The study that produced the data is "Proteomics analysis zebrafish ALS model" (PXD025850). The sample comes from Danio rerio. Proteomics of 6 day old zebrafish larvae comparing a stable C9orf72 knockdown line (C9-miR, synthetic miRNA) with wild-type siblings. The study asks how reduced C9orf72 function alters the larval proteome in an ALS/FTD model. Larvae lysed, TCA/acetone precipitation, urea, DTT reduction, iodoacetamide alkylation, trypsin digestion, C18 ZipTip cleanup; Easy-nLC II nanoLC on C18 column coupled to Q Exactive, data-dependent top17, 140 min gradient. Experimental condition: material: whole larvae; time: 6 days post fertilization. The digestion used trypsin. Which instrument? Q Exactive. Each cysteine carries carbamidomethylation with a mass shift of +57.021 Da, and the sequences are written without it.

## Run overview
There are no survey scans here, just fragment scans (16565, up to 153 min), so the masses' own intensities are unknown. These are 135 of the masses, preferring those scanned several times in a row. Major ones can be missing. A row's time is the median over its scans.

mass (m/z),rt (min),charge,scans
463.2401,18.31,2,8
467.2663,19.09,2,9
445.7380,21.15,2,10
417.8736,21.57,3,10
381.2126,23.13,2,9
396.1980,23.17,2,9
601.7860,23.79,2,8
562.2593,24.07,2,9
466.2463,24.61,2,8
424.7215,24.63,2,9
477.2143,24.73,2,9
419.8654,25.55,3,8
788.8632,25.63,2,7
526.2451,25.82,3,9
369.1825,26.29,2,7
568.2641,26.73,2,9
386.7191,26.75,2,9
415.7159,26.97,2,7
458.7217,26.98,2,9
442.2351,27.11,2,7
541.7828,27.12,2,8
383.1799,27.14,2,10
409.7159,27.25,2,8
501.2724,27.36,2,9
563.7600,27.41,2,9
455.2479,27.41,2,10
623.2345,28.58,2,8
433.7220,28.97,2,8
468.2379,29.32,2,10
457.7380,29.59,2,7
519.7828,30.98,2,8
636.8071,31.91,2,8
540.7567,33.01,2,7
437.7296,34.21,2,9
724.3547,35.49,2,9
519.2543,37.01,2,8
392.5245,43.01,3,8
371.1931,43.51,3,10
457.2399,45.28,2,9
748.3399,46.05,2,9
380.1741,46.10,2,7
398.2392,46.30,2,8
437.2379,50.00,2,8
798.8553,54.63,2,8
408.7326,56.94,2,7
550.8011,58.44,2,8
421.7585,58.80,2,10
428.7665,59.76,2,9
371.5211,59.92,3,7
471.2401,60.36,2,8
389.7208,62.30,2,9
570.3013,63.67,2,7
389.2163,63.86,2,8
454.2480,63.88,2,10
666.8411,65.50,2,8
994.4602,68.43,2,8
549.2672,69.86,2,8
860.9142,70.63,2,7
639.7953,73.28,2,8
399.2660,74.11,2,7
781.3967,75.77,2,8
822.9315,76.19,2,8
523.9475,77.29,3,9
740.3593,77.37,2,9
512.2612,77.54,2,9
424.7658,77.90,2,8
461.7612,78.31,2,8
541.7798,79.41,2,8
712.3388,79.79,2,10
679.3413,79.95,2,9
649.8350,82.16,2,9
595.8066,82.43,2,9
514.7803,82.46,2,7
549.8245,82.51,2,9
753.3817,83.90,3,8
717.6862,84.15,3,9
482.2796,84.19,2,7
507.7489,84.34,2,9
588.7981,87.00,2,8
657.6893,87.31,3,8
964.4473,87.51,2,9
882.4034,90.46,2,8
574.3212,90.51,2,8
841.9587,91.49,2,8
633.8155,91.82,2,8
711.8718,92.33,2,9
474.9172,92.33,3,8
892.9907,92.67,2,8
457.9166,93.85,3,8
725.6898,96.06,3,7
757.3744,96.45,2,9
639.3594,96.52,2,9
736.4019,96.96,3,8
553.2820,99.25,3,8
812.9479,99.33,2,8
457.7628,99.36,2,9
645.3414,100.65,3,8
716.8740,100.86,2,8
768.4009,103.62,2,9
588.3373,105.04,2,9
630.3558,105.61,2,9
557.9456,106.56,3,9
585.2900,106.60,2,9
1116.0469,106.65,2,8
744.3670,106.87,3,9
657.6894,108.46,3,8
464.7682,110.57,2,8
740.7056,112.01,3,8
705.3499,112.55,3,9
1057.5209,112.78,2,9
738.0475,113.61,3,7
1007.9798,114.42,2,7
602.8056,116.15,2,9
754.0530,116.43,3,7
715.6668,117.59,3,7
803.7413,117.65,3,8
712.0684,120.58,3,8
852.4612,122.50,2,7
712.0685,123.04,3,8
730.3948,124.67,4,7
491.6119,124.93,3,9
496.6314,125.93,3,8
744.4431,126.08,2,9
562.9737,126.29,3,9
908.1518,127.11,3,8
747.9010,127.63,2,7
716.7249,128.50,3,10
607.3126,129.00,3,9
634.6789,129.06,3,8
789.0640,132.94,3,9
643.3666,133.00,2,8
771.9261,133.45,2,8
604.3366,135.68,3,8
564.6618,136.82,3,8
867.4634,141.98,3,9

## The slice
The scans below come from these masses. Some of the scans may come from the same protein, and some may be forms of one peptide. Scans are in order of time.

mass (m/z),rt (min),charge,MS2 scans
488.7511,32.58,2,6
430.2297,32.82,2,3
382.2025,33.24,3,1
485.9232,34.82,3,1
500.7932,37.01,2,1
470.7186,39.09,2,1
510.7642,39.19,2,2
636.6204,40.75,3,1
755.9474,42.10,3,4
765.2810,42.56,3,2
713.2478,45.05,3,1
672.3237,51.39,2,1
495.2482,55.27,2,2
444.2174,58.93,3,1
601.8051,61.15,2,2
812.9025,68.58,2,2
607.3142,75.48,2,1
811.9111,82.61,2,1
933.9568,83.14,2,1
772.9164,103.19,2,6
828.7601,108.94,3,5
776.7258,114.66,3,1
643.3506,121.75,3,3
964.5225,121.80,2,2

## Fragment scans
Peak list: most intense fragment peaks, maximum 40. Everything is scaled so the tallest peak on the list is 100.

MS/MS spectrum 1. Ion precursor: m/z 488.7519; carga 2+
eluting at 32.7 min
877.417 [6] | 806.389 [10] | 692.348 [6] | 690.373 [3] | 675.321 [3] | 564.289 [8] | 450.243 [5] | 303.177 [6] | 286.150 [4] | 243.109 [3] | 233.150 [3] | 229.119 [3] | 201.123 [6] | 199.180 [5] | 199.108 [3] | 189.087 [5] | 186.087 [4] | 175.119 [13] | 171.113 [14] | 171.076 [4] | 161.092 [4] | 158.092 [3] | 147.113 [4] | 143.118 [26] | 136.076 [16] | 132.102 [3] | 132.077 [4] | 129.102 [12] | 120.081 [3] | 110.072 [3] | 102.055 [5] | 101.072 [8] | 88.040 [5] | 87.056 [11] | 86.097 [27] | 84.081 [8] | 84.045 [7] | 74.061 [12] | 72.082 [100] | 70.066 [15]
Rank 1: VANQNFQR
Confidence: secure
Fragment matches:
72.082: imm. V
84.045: imm. Q-NH3
87.056: imm. N
101.072: imm. Q
120.081: imm. F
143.118: a2
158.092: y1-NH3
171.113: b2
175.119: y1
186.087: AN internal
243.109: NQ internal
286.150: y2-NH3
303.177: y2
450.243: y3
564.289: y4
675.321: y5-NH3
692.348: y5
806.389: y6
877.417: y7

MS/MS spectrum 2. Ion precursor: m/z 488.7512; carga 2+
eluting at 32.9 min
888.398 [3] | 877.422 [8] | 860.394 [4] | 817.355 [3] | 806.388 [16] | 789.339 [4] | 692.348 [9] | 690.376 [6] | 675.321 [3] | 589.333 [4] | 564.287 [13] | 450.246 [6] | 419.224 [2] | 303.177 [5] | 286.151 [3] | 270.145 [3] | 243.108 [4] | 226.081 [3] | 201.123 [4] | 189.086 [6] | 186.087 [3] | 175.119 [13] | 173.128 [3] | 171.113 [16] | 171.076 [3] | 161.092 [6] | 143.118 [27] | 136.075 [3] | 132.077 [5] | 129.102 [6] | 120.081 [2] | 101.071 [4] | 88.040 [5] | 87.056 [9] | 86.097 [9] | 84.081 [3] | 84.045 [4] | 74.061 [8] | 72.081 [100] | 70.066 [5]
The same precursor as scan 1 and at about the same time. Shared peaks include that scan's b2, y1, y2, y3, y4, y5, y6 and y7.
Rank 1: VANQNFQR
Confidence: secure
Fragment matches:
72.081: imm. V
84.045: imm. Q-NH3
87.056: imm. N
101.071: imm. Q
120.081: imm. F
143.118: a2
171.113: b2
175.119: y1
186.087: AN internal
243.108: NQ internal
286.151: y2-NH3
303.177: y2
450.246: y3
564.287: y4
675.321: y5-NH3
692.348: y5
806.388: y6
860.394: y7-NH3
877.422: y7

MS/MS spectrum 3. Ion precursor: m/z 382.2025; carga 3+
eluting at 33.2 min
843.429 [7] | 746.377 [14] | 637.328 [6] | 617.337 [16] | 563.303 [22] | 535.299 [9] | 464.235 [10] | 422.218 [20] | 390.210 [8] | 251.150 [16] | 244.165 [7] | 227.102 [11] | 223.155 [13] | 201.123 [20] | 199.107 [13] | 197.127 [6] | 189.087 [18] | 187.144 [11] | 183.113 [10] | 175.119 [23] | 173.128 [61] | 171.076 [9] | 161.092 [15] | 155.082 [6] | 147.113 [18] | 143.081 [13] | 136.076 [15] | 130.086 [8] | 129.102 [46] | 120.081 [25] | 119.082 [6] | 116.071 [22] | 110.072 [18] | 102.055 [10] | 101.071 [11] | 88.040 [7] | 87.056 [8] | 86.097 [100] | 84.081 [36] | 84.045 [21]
Rank 1: STLPEANKER
Confidence: secure
Fragment matches:
84.045: imm. E-H2O
84.081: imm. K-NH3
86.097: imm. L/I
87.056: imm. N
102.055: imm. E
161.092: a2
171.076: b2-H2O
175.119: y1
189.087: b2
422.218: y7^2+
617.337: y5
746.377: y6
843.429: y7

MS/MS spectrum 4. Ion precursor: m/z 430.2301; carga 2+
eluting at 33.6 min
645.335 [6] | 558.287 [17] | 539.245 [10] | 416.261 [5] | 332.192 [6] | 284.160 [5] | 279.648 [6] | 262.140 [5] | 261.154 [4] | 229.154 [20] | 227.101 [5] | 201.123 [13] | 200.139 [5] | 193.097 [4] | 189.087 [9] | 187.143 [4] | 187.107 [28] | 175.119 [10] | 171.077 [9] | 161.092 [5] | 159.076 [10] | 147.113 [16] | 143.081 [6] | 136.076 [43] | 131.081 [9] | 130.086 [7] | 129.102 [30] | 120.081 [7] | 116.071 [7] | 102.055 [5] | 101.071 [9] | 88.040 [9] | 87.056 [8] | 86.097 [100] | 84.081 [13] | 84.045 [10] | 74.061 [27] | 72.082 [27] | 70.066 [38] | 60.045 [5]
Against scan 3, the neutral mass is about 285.14 Da lighter. Shared peaks include that scan's b2. Moved by the same mass, divided by the ion's charge: that scan's y5 to 332.192 (y3 here), y7 to 558.287 (y5 here), y7^2+ to 279.648 (y5^2+ here).
Rank 1: STLPEANK
Confidence: secure
Fragment matches:
60.045: a1
70.066: imm. P
74.061: imm. T
84.045: imm. E-H2O
84.081: imm. K-NH3
86.097: imm. L/I
87.056: imm. N
102.055: imm. E
129.102: y1-H2O
130.086: y1-NH3
147.113: y1
161.092: a2
171.077: b2-H2O
189.087: b2
227.101: PE internal
261.154: y2
279.648: y5^2+
284.160: b3-H2O
332.192: y3
558.287: y5

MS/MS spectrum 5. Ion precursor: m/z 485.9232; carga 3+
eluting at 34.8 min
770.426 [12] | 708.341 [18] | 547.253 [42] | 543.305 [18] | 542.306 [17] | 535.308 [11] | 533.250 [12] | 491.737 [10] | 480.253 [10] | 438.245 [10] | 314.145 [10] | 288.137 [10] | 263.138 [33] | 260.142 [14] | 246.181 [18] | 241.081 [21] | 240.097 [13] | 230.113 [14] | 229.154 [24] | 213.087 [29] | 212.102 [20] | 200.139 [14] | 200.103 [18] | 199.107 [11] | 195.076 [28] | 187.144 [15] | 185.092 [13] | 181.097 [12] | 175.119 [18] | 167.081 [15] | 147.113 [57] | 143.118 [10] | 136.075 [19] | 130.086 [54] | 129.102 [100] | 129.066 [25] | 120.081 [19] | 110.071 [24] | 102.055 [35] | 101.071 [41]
Rank 1: QEETQRPNQVVK
Confidence: probable
Fragment matches:
101.071: a1
102.055: imm. E
129.102: y1-H2O
130.086: y1-NH3
147.113: y1
229.154: y2-NH3
230.113: a2
240.097: b2-H2O
241.081: b2-NH3
246.181: y2
480.253: prec-NH3^3+
535.308: y9^2+
547.253: b9-H2O^2+

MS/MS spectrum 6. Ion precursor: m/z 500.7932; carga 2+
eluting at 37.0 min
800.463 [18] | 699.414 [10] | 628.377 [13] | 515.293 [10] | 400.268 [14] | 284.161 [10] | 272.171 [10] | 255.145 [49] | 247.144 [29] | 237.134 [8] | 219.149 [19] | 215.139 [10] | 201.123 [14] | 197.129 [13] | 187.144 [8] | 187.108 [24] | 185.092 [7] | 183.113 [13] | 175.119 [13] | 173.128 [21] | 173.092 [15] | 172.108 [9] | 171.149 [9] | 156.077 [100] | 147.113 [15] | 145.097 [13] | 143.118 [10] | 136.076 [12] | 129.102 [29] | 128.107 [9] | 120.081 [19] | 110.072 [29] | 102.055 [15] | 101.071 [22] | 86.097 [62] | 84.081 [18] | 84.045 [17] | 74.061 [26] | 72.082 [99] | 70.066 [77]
Rank 1: VTTALDKPR
Confidence: secure
Fragment matches:
70.066: imm. P
72.082: imm. V
74.061: imm. T
84.081: imm. K-NH3
86.097: imm. L/I
145.097: TA-CO internal
173.092: TA internal
173.128: a2
175.119: y1
183.113: b2-H2O
201.123: b2
255.145: y2-NH3
272.171: y2
284.161: b3-H2O
400.268: y3
515.293: y4
628.377: y5
699.414: y6
800.463: y7

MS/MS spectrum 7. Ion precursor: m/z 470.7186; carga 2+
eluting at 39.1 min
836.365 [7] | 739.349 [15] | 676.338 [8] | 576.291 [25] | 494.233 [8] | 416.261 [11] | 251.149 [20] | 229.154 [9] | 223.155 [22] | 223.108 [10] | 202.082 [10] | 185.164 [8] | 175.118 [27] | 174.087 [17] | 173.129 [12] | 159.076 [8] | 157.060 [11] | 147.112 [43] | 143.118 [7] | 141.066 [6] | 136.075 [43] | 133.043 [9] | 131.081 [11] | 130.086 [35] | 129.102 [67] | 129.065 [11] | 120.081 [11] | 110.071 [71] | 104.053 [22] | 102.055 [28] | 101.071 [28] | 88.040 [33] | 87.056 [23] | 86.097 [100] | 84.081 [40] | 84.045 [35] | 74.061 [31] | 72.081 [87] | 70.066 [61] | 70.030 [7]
Rank 1: NSYCQIR
Confidence: probable
Fragment matches:
84.045: imm. Q-NH3
86.097: imm. L/I
87.056: a1
101.071: imm. Q
133.043: imm. C(cam)
136.075: imm. Y
174.087: a2
175.118: y1
202.082: b2
416.261: y3
576.291: y4
739.349: y5

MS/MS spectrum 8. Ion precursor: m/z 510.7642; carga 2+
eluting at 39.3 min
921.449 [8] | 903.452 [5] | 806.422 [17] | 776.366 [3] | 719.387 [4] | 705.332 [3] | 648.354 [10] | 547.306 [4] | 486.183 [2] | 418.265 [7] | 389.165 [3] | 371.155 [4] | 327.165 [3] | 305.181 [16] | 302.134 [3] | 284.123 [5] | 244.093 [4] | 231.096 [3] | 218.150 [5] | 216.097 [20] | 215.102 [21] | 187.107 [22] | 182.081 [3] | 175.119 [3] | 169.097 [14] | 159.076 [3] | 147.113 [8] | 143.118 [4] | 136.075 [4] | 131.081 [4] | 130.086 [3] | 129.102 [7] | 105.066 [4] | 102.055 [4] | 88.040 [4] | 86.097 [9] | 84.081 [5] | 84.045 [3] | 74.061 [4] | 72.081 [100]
Rank 1: VDSATEISAK
Confidence: secure
Fragment matches:
72.081: imm. V
74.061: imm. T
84.045: imm. E-H2O
84.081: imm. K-NH3
86.097: imm. L/I
88.040: imm. D
102.055: imm. E
129.102: y1-H2O
130.086: y1-NH3
131.081: SA-CO internal
147.113: y1
159.076: SA internal
187.107: a2
215.102: b2
218.150: y2
231.096: TE internal
284.123: b3-H2O
302.134: b3
305.181: y3
389.165: SATE internal
418.265: y4
547.306: y5
648.354: y6
719.387: y7
806.422: y8
921.449: y9

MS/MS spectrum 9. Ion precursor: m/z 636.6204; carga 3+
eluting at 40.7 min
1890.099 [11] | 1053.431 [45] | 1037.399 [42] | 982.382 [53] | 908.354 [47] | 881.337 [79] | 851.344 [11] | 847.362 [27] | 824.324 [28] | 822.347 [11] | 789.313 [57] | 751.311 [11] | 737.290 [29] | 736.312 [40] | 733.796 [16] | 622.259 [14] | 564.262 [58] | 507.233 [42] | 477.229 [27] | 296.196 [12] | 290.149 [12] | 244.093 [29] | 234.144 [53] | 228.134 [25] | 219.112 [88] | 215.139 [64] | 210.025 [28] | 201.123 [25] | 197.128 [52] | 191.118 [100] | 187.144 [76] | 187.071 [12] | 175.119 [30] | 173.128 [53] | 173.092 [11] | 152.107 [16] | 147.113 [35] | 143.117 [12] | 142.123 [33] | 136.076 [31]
Rank 1: LTVQDGEKEGDGDSGGESK
Confidence: secure
Fragment matches:
147.113: y1
173.092: y3-H2O^2+
173.128: TV-CO internal
187.071: GE internal
187.144: a2
197.128: b2-H2O
201.123: TV internal
215.139: b2
228.134: VQ internal
234.144: y2
244.093: QD internal
296.196: b3-H2O
477.229: y5
564.262: y6
733.796: y15^2+
736.312: y8
789.313: y16-NH3^2+
847.362: y17^2+
851.344: y9
908.354: y10
1037.399: y11

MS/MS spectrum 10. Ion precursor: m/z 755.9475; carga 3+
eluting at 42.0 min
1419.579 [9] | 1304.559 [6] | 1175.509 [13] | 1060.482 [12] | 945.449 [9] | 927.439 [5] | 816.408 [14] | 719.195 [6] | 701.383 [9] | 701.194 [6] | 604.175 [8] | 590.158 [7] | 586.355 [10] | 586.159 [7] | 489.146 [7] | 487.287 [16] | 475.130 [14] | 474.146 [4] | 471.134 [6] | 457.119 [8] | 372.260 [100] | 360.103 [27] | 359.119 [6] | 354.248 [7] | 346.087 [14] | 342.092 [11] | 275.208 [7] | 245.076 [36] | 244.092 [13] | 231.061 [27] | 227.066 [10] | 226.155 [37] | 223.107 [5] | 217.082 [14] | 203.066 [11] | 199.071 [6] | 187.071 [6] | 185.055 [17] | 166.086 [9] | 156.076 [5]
Rank 1: GADDDEDEDEDDEDDVDPKK
Confidence: secure
Fragment matches:
187.071: AD internal
203.066: DD-CO internal
217.082: DE-CO internal
226.155: PK internal
227.066: DE-H2O internal
231.061: DD internal
244.092: b3
245.076: DE internal
275.208: y2
342.092: DDE-H2O internal
346.087: DDD internal
354.248: y3-H2O
359.119: b4
360.103: DDE internal
372.260: y3
474.146: b5
475.130: DDDE internal
487.287: y4
489.146: DEDE internal
586.355: y5
701.383: y6
816.408: y7
927.439: y8-H2O
945.449: y8
1060.482: y9
1175.509: y10
1304.559: y11
1419.579: y12

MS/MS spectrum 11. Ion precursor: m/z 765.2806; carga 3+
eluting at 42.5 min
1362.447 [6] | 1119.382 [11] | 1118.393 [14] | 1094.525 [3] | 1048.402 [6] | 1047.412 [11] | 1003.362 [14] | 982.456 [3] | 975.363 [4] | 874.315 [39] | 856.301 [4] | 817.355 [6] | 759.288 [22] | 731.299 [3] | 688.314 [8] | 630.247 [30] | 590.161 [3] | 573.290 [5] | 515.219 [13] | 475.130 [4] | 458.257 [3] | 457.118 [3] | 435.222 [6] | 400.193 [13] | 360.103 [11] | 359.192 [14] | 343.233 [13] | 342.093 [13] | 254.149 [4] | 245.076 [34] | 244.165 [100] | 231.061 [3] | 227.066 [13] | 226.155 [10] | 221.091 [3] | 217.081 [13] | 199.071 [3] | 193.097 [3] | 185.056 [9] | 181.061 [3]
Rank 1: RGADDDEDEDEDDEDDVDPK
Confidence: secure
Fragment matches:
217.081: DE-CO internal
226.155: y2-H2O
227.066: DE-H2O internal
231.061: DD internal
244.165: y2
245.076: DE internal
342.093: DDE-H2O internal
359.192: y3
360.103: DDE internal
400.193: b4
458.257: y4
475.130: DDDE internal
515.219: b5
573.290: y5
630.247: b6
688.314: y6
731.299: a7
759.288: b7
817.355: y7
856.301: b8-H2O
874.315: b8
975.363: a9
1003.362: b9
1047.412: y9
1118.393: b10
1362.447: b12

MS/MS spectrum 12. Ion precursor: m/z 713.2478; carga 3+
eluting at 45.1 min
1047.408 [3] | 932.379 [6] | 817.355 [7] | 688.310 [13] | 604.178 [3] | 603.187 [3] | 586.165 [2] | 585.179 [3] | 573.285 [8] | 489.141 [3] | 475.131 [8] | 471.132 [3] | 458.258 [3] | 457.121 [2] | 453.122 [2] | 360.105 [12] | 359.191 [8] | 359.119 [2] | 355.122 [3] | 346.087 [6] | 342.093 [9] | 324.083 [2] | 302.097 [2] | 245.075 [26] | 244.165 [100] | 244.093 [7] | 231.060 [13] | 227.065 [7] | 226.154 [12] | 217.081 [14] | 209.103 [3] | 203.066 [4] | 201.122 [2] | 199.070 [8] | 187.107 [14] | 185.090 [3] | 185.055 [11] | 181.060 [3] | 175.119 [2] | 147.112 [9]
Compared with scan 10, this peptide measures about 128.10 Da lighter. The peaks in common include that scan's b3 and b4. Shifted by that mass: that scan's y2 to 147.112 (y1 here), y3 to 244.165 (y2 here), y4 to 359.191 (y3 here), y5 to 458.258 (y4 here), y6 to 573.285 (y5 here).
Rank 1: GADDDEDEDEDDEDDVDPK
Confidence: secure
Fragment matches:
147.112: y1
203.066: DD-CO internal
217.081: DE-CO internal
226.154: y2-H2O
227.065: DE-H2O internal
231.060: DD internal
244.093: b3
244.165: y2
245.075: DE internal
302.097: ADD internal
342.093: DDE-H2O internal
346.087: DDD internal
359.119: b4
359.191: y3
360.105: DDE internal
458.258: y4
475.131: DDDE internal
489.141: DEDE internal
573.285: y5
585.179: b6-H2O
603.187: b6
688.310: y6
817.355: y7
932.379: y8
1047.408: y9

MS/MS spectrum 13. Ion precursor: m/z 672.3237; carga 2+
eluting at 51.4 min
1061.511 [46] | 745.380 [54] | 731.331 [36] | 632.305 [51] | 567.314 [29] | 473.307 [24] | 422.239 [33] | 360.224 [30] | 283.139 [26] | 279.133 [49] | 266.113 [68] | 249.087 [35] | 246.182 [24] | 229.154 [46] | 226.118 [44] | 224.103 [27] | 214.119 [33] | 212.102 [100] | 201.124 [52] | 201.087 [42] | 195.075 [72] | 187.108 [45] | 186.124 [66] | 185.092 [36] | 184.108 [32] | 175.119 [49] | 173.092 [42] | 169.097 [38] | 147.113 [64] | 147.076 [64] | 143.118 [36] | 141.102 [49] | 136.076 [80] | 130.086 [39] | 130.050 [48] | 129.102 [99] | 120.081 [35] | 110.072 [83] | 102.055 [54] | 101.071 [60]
Rank 1: NPAGEDTADINVK
Confidence: secure
Fragment matches:
102.055: imm. E
129.102: y1-H2O
130.086: y1-NH3
147.113: y1
184.108: a2
195.075: b2-NH3
212.102: b2
226.118: PAG internal
229.154: y2-NH3
246.182: y2
266.113: b3-NH3
283.139: b3
360.224: y3
473.307: y4
1061.511: y10

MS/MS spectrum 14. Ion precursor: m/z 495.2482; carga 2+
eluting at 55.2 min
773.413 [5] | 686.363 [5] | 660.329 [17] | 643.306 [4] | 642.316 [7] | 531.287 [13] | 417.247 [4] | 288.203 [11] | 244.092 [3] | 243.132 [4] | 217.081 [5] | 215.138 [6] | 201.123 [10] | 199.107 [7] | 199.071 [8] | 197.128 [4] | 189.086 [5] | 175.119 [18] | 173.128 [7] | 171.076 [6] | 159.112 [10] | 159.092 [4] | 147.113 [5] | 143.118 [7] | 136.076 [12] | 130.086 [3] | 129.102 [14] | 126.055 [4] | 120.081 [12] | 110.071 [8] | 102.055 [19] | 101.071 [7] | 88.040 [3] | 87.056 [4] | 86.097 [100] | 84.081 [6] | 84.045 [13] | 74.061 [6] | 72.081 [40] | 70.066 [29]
Rank 1: ESIENEIR
Confidence: secure
Fragment matches:
84.045: imm. E-H2O
86.097: imm. L/I
87.056: imm. N
102.055: a1
173.128: SI-CO internal
175.119: y1
189.086: a2
199.071: b2-H2O
201.123: SI internal
215.138: IE-CO internal
217.081: b2
243.132: IE internal
244.092: EN internal
288.203: y2
417.247: y3
531.287: y4
642.316: y5-H2O
643.306: y5-NH3
660.329: y5
773.413: y6

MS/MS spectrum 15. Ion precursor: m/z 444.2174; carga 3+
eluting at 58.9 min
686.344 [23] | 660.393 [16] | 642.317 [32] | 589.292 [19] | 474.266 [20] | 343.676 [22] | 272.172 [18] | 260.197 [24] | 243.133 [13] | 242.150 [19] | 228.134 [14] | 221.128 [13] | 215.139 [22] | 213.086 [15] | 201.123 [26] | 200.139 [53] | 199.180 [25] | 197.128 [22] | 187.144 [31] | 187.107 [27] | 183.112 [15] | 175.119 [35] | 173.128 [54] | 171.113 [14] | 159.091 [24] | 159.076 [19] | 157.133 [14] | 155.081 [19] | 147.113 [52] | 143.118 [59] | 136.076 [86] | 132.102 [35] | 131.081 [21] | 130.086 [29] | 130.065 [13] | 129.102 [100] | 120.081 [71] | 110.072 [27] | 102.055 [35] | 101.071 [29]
Rank 1: EAAVEDLQHYR
Confidence: uncertain
Other contenders: SYNLAM(ox)SGETLK isolated at M+1 - outside chance
Fragment matches (first sequence):
101.071: imm. Q
102.055: a1
110.072: imm. H
136.076: imm. Y
175.119: y1

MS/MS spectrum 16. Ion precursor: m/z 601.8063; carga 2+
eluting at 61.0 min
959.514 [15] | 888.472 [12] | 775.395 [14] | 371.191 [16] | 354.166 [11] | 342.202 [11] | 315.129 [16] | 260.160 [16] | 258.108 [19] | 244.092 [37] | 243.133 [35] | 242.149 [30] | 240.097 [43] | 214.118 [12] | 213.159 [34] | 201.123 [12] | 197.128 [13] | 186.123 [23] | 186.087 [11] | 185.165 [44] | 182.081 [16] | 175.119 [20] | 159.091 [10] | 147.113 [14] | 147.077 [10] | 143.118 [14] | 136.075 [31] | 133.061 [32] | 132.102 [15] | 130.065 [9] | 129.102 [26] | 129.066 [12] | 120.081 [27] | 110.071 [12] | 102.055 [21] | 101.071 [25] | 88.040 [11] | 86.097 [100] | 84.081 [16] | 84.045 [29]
Rank 1: DQALQEELTR
Confidence: probable
Fragment matches:
84.045: imm. E-H2O
86.097: imm. L/I
88.040: a1
101.071: imm. Q
102.055: imm. E
175.119: y1
244.092: b2
315.129: b3
371.191: LQE internal
775.395: y6
888.472: y7
959.514: y8

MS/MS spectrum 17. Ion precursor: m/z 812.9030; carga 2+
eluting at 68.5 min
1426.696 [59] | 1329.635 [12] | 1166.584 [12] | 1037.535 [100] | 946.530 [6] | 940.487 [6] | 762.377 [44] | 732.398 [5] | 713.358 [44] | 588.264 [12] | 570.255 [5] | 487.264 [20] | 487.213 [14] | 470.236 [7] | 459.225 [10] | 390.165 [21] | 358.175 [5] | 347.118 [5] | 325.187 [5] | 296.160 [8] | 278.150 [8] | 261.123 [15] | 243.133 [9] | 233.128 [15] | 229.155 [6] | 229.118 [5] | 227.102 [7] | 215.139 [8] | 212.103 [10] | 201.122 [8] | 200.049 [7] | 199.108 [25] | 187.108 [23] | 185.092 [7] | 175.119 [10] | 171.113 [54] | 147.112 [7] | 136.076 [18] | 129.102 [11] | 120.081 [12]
Rank 1: TPPYEPNIPEPNTR
Confidence: secure
Fragment matches:
136.076: imm. Y
171.113: a2
175.119: y1
199.108: b2
212.103: PN internal
227.102: EP internal
233.128: PY-CO internal
261.123: PY internal
278.150: b3-H2O
296.160: b3
325.187: PNI internal
358.175: PPY internal
390.165: PYE internal
459.225: b4
470.236: y4-NH3
487.264: y4
570.255: b5-H2O
588.264: b5
713.358: y6
762.377: y13^2+
940.487: y8
1037.535: y9
1166.584: y10
1329.635: y11
1426.696: y12

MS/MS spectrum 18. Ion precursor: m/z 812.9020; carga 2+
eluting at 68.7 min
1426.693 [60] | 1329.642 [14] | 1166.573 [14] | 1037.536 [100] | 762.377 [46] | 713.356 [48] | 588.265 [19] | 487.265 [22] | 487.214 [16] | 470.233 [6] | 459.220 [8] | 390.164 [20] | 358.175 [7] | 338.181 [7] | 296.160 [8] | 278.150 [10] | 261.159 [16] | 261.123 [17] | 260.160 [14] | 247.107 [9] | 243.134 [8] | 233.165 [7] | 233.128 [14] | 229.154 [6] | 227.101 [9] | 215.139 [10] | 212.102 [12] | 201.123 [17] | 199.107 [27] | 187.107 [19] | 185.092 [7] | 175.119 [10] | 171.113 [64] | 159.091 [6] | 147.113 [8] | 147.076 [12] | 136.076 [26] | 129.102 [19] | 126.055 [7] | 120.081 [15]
Same precursor as scan 17 and at about the same time. Recurring here: scan 17's y1, y4, y6, y9, y10, y11, y12 and y13^2+.
Rank 1: TPPYEPNIPEPNTR
Confidence: secure
Fragment matches:
136.076: imm. Y
171.113: a2
175.119: y1
199.107: b2
212.102: PN internal
227.101: EP internal
233.128: PY-CO internal
261.123: PY internal
278.150: b3-H2O
296.160: b3
358.175: PPY internal
390.164: PYE internal
459.220: b4
470.233: y4-NH3
487.214: PPYE internal
487.265: y4
588.265: b5
713.356: y6
762.377: y13^2+
1037.536: y9
1166.573: y10
1329.642: y11
1426.693: y12

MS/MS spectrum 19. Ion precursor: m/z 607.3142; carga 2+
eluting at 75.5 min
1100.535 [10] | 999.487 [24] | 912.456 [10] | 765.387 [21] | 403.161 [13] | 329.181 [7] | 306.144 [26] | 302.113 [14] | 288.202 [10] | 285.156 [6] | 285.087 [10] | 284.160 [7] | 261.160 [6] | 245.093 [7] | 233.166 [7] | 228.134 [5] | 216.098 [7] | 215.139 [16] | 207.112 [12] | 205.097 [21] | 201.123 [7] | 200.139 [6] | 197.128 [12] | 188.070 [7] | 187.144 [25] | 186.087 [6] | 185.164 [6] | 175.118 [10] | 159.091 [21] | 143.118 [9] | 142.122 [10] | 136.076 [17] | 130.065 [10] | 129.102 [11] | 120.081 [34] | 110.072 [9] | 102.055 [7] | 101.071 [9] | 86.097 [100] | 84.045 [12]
Rank 1: ITSFGQYELR
Confidence: secure
Fragment matches:
84.045: imm. E-H2O
86.097: imm. L/I
101.071: imm. Q
102.055: imm. E
120.081: imm. F
136.076: imm. Y
175.118: y1
186.087: GQ internal
187.144: a2
197.128: b2-H2O
205.097: FG internal
215.139: b2
284.160: b3-H2O
288.202: y2
765.387: y6
912.456: y7
999.487: y8
1100.535: y9

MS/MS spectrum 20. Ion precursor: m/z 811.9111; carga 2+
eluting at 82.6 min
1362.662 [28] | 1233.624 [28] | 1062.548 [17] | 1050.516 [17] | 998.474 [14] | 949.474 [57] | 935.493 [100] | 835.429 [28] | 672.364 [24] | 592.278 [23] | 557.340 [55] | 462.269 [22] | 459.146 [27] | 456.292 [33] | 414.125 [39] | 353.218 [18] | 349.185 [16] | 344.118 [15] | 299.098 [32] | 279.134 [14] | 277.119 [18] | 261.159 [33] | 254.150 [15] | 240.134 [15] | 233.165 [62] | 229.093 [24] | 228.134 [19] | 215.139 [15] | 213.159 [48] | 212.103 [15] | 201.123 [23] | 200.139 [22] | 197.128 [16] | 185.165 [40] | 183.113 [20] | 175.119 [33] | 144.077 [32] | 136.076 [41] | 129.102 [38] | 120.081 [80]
Rank 1: IFEGNLNYDTPALR
Confidence: secure
Fragment matches:
120.081: imm. F
136.076: imm. Y
175.119: y1
200.139: NL-CO internal
228.134: NL internal
233.165: a2
261.159: b2
277.119: FE internal
456.292: y4
557.340: y5
672.364: y6
835.429: y7
949.474: y8
1062.548: y9
1233.624: y11
1362.662: y12

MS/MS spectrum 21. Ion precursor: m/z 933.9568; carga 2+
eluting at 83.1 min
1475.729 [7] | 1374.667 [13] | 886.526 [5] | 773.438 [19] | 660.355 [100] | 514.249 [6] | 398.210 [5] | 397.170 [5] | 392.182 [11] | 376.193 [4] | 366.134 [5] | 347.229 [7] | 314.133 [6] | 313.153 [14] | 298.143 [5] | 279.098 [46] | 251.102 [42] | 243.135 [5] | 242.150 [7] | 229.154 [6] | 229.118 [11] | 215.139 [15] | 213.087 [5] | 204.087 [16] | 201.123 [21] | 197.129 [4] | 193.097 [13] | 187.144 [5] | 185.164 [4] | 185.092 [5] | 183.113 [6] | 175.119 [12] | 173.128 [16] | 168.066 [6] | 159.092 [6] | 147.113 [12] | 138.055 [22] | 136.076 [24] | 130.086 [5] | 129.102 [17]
Rank 1: DYLTGDNSDIIPTDTVK
Confidence: probable
Fragment matches:
129.102: y1-H2O
130.086: y1-NH3
136.076: imm. Y
147.113: y1
173.128: TV-CO internal
183.113: TV-H2O internal
187.144: LT-CO internal
197.129: LT-H2O internal
201.123: TV internal
215.139: LT internal
229.118: DI internal
229.154: y2-NH3
251.102: a2
279.098: b2
314.133: PTD internal
347.229: y3
392.182: b3
514.249: PTDTV internal
660.355: y6
773.438: y7
886.526: y8
1374.667: y13
1475.729: y14

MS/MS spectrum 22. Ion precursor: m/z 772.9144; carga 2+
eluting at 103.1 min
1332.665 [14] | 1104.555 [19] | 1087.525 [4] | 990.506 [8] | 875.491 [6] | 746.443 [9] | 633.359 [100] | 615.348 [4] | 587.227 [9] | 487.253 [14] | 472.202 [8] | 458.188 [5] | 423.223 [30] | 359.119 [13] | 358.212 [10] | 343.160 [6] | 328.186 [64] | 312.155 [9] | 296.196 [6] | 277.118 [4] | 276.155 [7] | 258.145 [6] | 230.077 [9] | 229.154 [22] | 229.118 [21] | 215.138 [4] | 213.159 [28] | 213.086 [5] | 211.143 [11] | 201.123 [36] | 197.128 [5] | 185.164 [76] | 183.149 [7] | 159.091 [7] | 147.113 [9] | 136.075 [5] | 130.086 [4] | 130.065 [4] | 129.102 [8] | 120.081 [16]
Rank 1: VIDINDEIPIFEK
Confidence: secure
Fragment matches:
120.081: imm. F
129.102: y1-H2O
130.086: y1-NH3
147.113: y1
183.149: IP-CO internal
185.164: a2
201.123: ID-CO internal
211.143: IP internal
213.159: b2
229.118: ID internal
230.077: ND internal
258.145: y2-H2O
276.155: y2
277.118: FE internal
328.186: b3
343.160: DIN internal
358.212: PIF internal
359.119: NDE internal
423.223: y3
458.188: DIND internal
472.202: INDE internal
487.253: PIFE internal
615.348: y5-H2O
633.359: y5
746.443: y6
875.491: y7
990.506: y8
1087.525: y9-NH3
1104.555: y9
1332.665: y11

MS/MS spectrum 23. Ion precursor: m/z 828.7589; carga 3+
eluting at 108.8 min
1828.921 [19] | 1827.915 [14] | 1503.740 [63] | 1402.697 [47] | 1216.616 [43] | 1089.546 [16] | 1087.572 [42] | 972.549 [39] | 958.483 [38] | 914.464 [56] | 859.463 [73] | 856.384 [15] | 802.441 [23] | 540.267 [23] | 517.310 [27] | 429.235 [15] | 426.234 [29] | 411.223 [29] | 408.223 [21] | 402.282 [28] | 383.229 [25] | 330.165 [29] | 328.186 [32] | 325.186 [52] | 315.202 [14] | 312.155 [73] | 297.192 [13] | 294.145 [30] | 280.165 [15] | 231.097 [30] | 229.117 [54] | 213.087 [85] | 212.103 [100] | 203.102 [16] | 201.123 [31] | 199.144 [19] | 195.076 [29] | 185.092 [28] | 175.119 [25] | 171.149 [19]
Rank 1: ETVVEVPNITWEDIGGLDDVKR
Confidence: secure
Fragment matches:
171.149: VV-CO internal
175.119: y1
199.144: VV internal
201.123: TV internal
203.102: a2
212.103: PN internal
213.087: b2-H2O
229.117: VE internal
231.097: b2
312.155: b3-H2O
325.186: PNI internal
328.186: VVE internal
330.165: b3
402.282: y3
411.223: b4-H2O
426.234: PNIT internal
429.235: b4
517.310: y4
540.267: b5-H2O
802.441: y7
859.463: y8
914.464: y16^2+
972.549: y9
1087.572: y10
1216.616: y11
1402.697: y12
1503.740: y13
1827.915: y16
1828.921: y16 isotope

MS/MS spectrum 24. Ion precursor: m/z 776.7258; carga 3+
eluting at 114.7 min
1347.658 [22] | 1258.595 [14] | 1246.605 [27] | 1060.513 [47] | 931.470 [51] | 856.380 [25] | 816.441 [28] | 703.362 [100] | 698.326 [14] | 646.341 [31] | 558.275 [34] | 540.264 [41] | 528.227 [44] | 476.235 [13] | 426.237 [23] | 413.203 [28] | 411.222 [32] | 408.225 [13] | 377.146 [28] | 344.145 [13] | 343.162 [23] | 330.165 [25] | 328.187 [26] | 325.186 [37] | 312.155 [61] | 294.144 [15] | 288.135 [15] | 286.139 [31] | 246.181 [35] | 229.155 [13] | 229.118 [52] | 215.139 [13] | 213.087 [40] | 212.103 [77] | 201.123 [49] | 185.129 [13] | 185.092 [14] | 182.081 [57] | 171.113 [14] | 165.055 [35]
Compared with scan 23, the neutral mass is about 156.10 Da lighter. Recurring here: scan 23's b3. Moved by the same mass: that scan's y3 to 246.181 (y2 here), y7 to 646.341 (y6 here), y8 to 703.362 (y7 here), y9 to 816.441 (y8 here), y10 to 931.470 (y9 here).
Rank 1: ETVVEVPNITWEDIGGLDDVK
Confidence: secure
Fragment matches:
171.113: IG internal
201.123: TV internal
212.103: PN internal
213.087: b2-H2O
215.139: IT internal
229.118: VE internal
229.155: y2-NH3
246.181: y2
286.139: DIG internal
288.135: TW internal
312.155: b3-H2O
325.186: PNI internal
328.187: VVE internal
330.165: b3
343.162: DIGG internal
344.145: LDD internal
411.222: b4-H2O
426.237: PNIT internal
476.235: y4
540.264: b5-H2O
558.275: b5
646.341: y6
703.362: y7
816.441: y8
931.470: y9
1060.513: y10
1246.605: y11

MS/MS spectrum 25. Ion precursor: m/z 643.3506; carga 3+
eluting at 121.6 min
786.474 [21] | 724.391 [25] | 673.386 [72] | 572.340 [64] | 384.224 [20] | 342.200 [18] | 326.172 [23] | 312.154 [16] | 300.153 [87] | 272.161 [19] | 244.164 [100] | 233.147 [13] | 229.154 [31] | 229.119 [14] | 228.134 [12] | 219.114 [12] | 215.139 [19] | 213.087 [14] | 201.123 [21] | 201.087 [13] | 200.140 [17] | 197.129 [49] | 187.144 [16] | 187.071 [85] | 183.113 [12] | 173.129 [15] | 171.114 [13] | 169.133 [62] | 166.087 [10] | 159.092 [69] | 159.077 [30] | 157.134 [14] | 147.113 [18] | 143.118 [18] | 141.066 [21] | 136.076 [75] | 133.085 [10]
Rank 1: GELLDPVFAEAITGLGTPK
Confidence: probable
Fragment matches:
143.118: GL-CO internal
147.113: y1
159.077: a2
169.133: PV-CO internal
171.114: GL internal
187.071: b2
187.144: IT-CO internal
197.129: PV internal
201.087: AE internal
201.123: LD-CO internal
213.087: DP internal
215.139: IT internal
219.114: FA internal
228.134: GLG internal
229.119: LD internal
244.164: y2
272.161: a3
300.153: b3
312.154: DPV internal
326.172: LDP internal
342.200: LLD internal
384.224: y4-H2O
572.340: y6
673.386: y7
724.391: b7
786.474: y8

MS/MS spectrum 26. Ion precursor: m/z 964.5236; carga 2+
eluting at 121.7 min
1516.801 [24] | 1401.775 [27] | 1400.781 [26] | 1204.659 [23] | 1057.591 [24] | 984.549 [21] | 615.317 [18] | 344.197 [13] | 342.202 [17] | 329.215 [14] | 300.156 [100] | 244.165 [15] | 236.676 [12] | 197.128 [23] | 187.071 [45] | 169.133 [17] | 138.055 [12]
The same neutral mass as scan 25, in a different charge state and at about the same time. Recurring here: scan 25's b2, b3 and y2.
Rank 1: GELLDPVFAEAITGLGTPK
Confidence: probable
Fragment matches:
169.133: PV-CO internal
187.071: b2
197.128: PV internal
244.165: y2
300.156: b3
342.202: LLD internal
344.197: PVF internal
615.317: PVFAEA internal
1057.591: y11
1204.659: y12
1400.781: y14
1401.775: y14 isotope

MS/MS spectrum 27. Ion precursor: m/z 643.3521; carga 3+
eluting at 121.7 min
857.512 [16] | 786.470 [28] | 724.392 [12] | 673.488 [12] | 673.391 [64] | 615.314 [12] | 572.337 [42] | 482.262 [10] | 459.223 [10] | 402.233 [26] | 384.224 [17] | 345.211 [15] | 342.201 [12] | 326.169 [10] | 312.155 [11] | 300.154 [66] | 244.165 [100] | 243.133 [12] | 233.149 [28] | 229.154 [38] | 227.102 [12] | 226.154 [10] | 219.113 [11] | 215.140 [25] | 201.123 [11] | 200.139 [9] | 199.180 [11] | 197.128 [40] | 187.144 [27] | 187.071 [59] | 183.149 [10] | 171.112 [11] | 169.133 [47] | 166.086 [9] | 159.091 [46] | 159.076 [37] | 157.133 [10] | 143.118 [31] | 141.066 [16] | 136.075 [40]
Same neutral mass as scan 26, at another charge and at about the same time. Recurring here: that scan's b2, b3 and y2.
Rank 1: GELLDPVFAEAITGLGTPK
Confidence: secure
Fragment matches:
143.118: GL-CO internal
159.076: a2
169.133: PV-CO internal
171.112: GL internal
187.071: b2
187.144: IT-CO internal
197.128: PV internal
215.140: IT internal
219.113: FA internal
226.154: y2-H2O
243.133: EL internal
244.165: y2
300.154: b3
312.155: DPV internal
326.169: LDP internal
342.201: LLD internal
345.211: y3
384.224: y4-H2O
402.233: y4
459.223: DPVF internal
572.337: y6
615.314: PVFAEA internal
673.391: y7
724.392: b7
786.470: y8
857.512: y9

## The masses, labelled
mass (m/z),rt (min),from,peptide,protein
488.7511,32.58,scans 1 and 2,VANQNFQR,cdh17
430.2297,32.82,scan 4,STLPEANK,actn4
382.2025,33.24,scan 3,STLPEANKER,actn4
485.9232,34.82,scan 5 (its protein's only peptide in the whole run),QEETQRPNQVVK,ehd3 (rests on one peptide)
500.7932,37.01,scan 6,VTTALDKPR,tncb
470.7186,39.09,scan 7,NSYCQIR,LOC567531 protein (B3DJG6)
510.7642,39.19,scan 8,VDSATEISAK,ptmab
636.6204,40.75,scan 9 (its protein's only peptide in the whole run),LTVQDGEKEGDGDSGGESK,naa10 (rests on one peptide)
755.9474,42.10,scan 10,GADDDEDEDEDDEDDVDPKK,ptmab
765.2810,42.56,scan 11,RGADDDEDEDEDDEDDVDPK,ptmab
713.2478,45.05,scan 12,GADDDEDEDEDDEDDVDPK,ptmab
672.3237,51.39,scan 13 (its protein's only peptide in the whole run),NPAGEDTADINVK,mybpc3 (rests on one peptide)
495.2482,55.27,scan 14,ESIENEIR,vcp
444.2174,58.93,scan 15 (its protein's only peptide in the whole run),EAAVEDLQHYR (uncertain),"pisd, if the peptide is right (rests on one peptide)"
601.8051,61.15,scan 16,DQALQEELTR,actn4
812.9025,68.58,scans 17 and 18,TPPYEPNIPEPNTR,LOC567531 protein (B3DJG6)
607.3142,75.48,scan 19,ITSFGQYELR,tncb
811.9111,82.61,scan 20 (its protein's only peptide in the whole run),IFEGNLNYDTPALR,nrp1a (rests on one peptide)
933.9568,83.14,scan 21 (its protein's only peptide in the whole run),DYLTGDNSDIIPTDTVK,uox (rests on one peptide)
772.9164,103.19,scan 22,VIDINDEIPIFEK,cdh17
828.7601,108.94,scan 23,ETVVEVPNITWEDIGGLDDVKR,vcp
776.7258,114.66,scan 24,ETVVEVPNITWEDIGGLDDVK,vcp
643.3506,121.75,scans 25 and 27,GELLDPVFAEAITGLGTPK,tncb
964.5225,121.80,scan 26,GELLDPVFAEAITGLGTPK,tncb

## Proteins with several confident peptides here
- Scans 1, 2 and 22: 2 peptides of Cadherin-17 precursor (cdh17, A0AB13A8W0). These scans cover residues 453-460 and 487-499 of its 868 residues.
- Scans 3, 4 and 16: 3 peptides of Alpha-actinin-4 isoform X2 (actn4, A0A8M9QL95). These scans cover residues 565-574 and 624-633 of its 923 residues.
- Scans 6, 19, 25, 26 and 27: 3 peptides of Tenascin isoform X2 (tncb, A0AC58JHB0). These scans cover residues 1215-1233, 1314-1322 and 1583-1592 of its 1720 residues.
- Scans 7, 17 and 18: 2 peptides of LOC567531 protein (LOC567531, B3DJG6). These scans cover residues 33-46 and 224-230 of its 234 residues.
- Scans 8, 10, 11 and 12: 4 peptides of Prothymosin alpha-B (ptmab, A5PLC8). These scans cover residues 6-15 and 82-102 of its 106 residues.
- Scans 14, 23 and 24: 3 peptides of Transitional endoplasmic reticulum ATPase (vcp, Q7ZU99). These scans cover residues 466-487 and 701-708 of its 806 residues.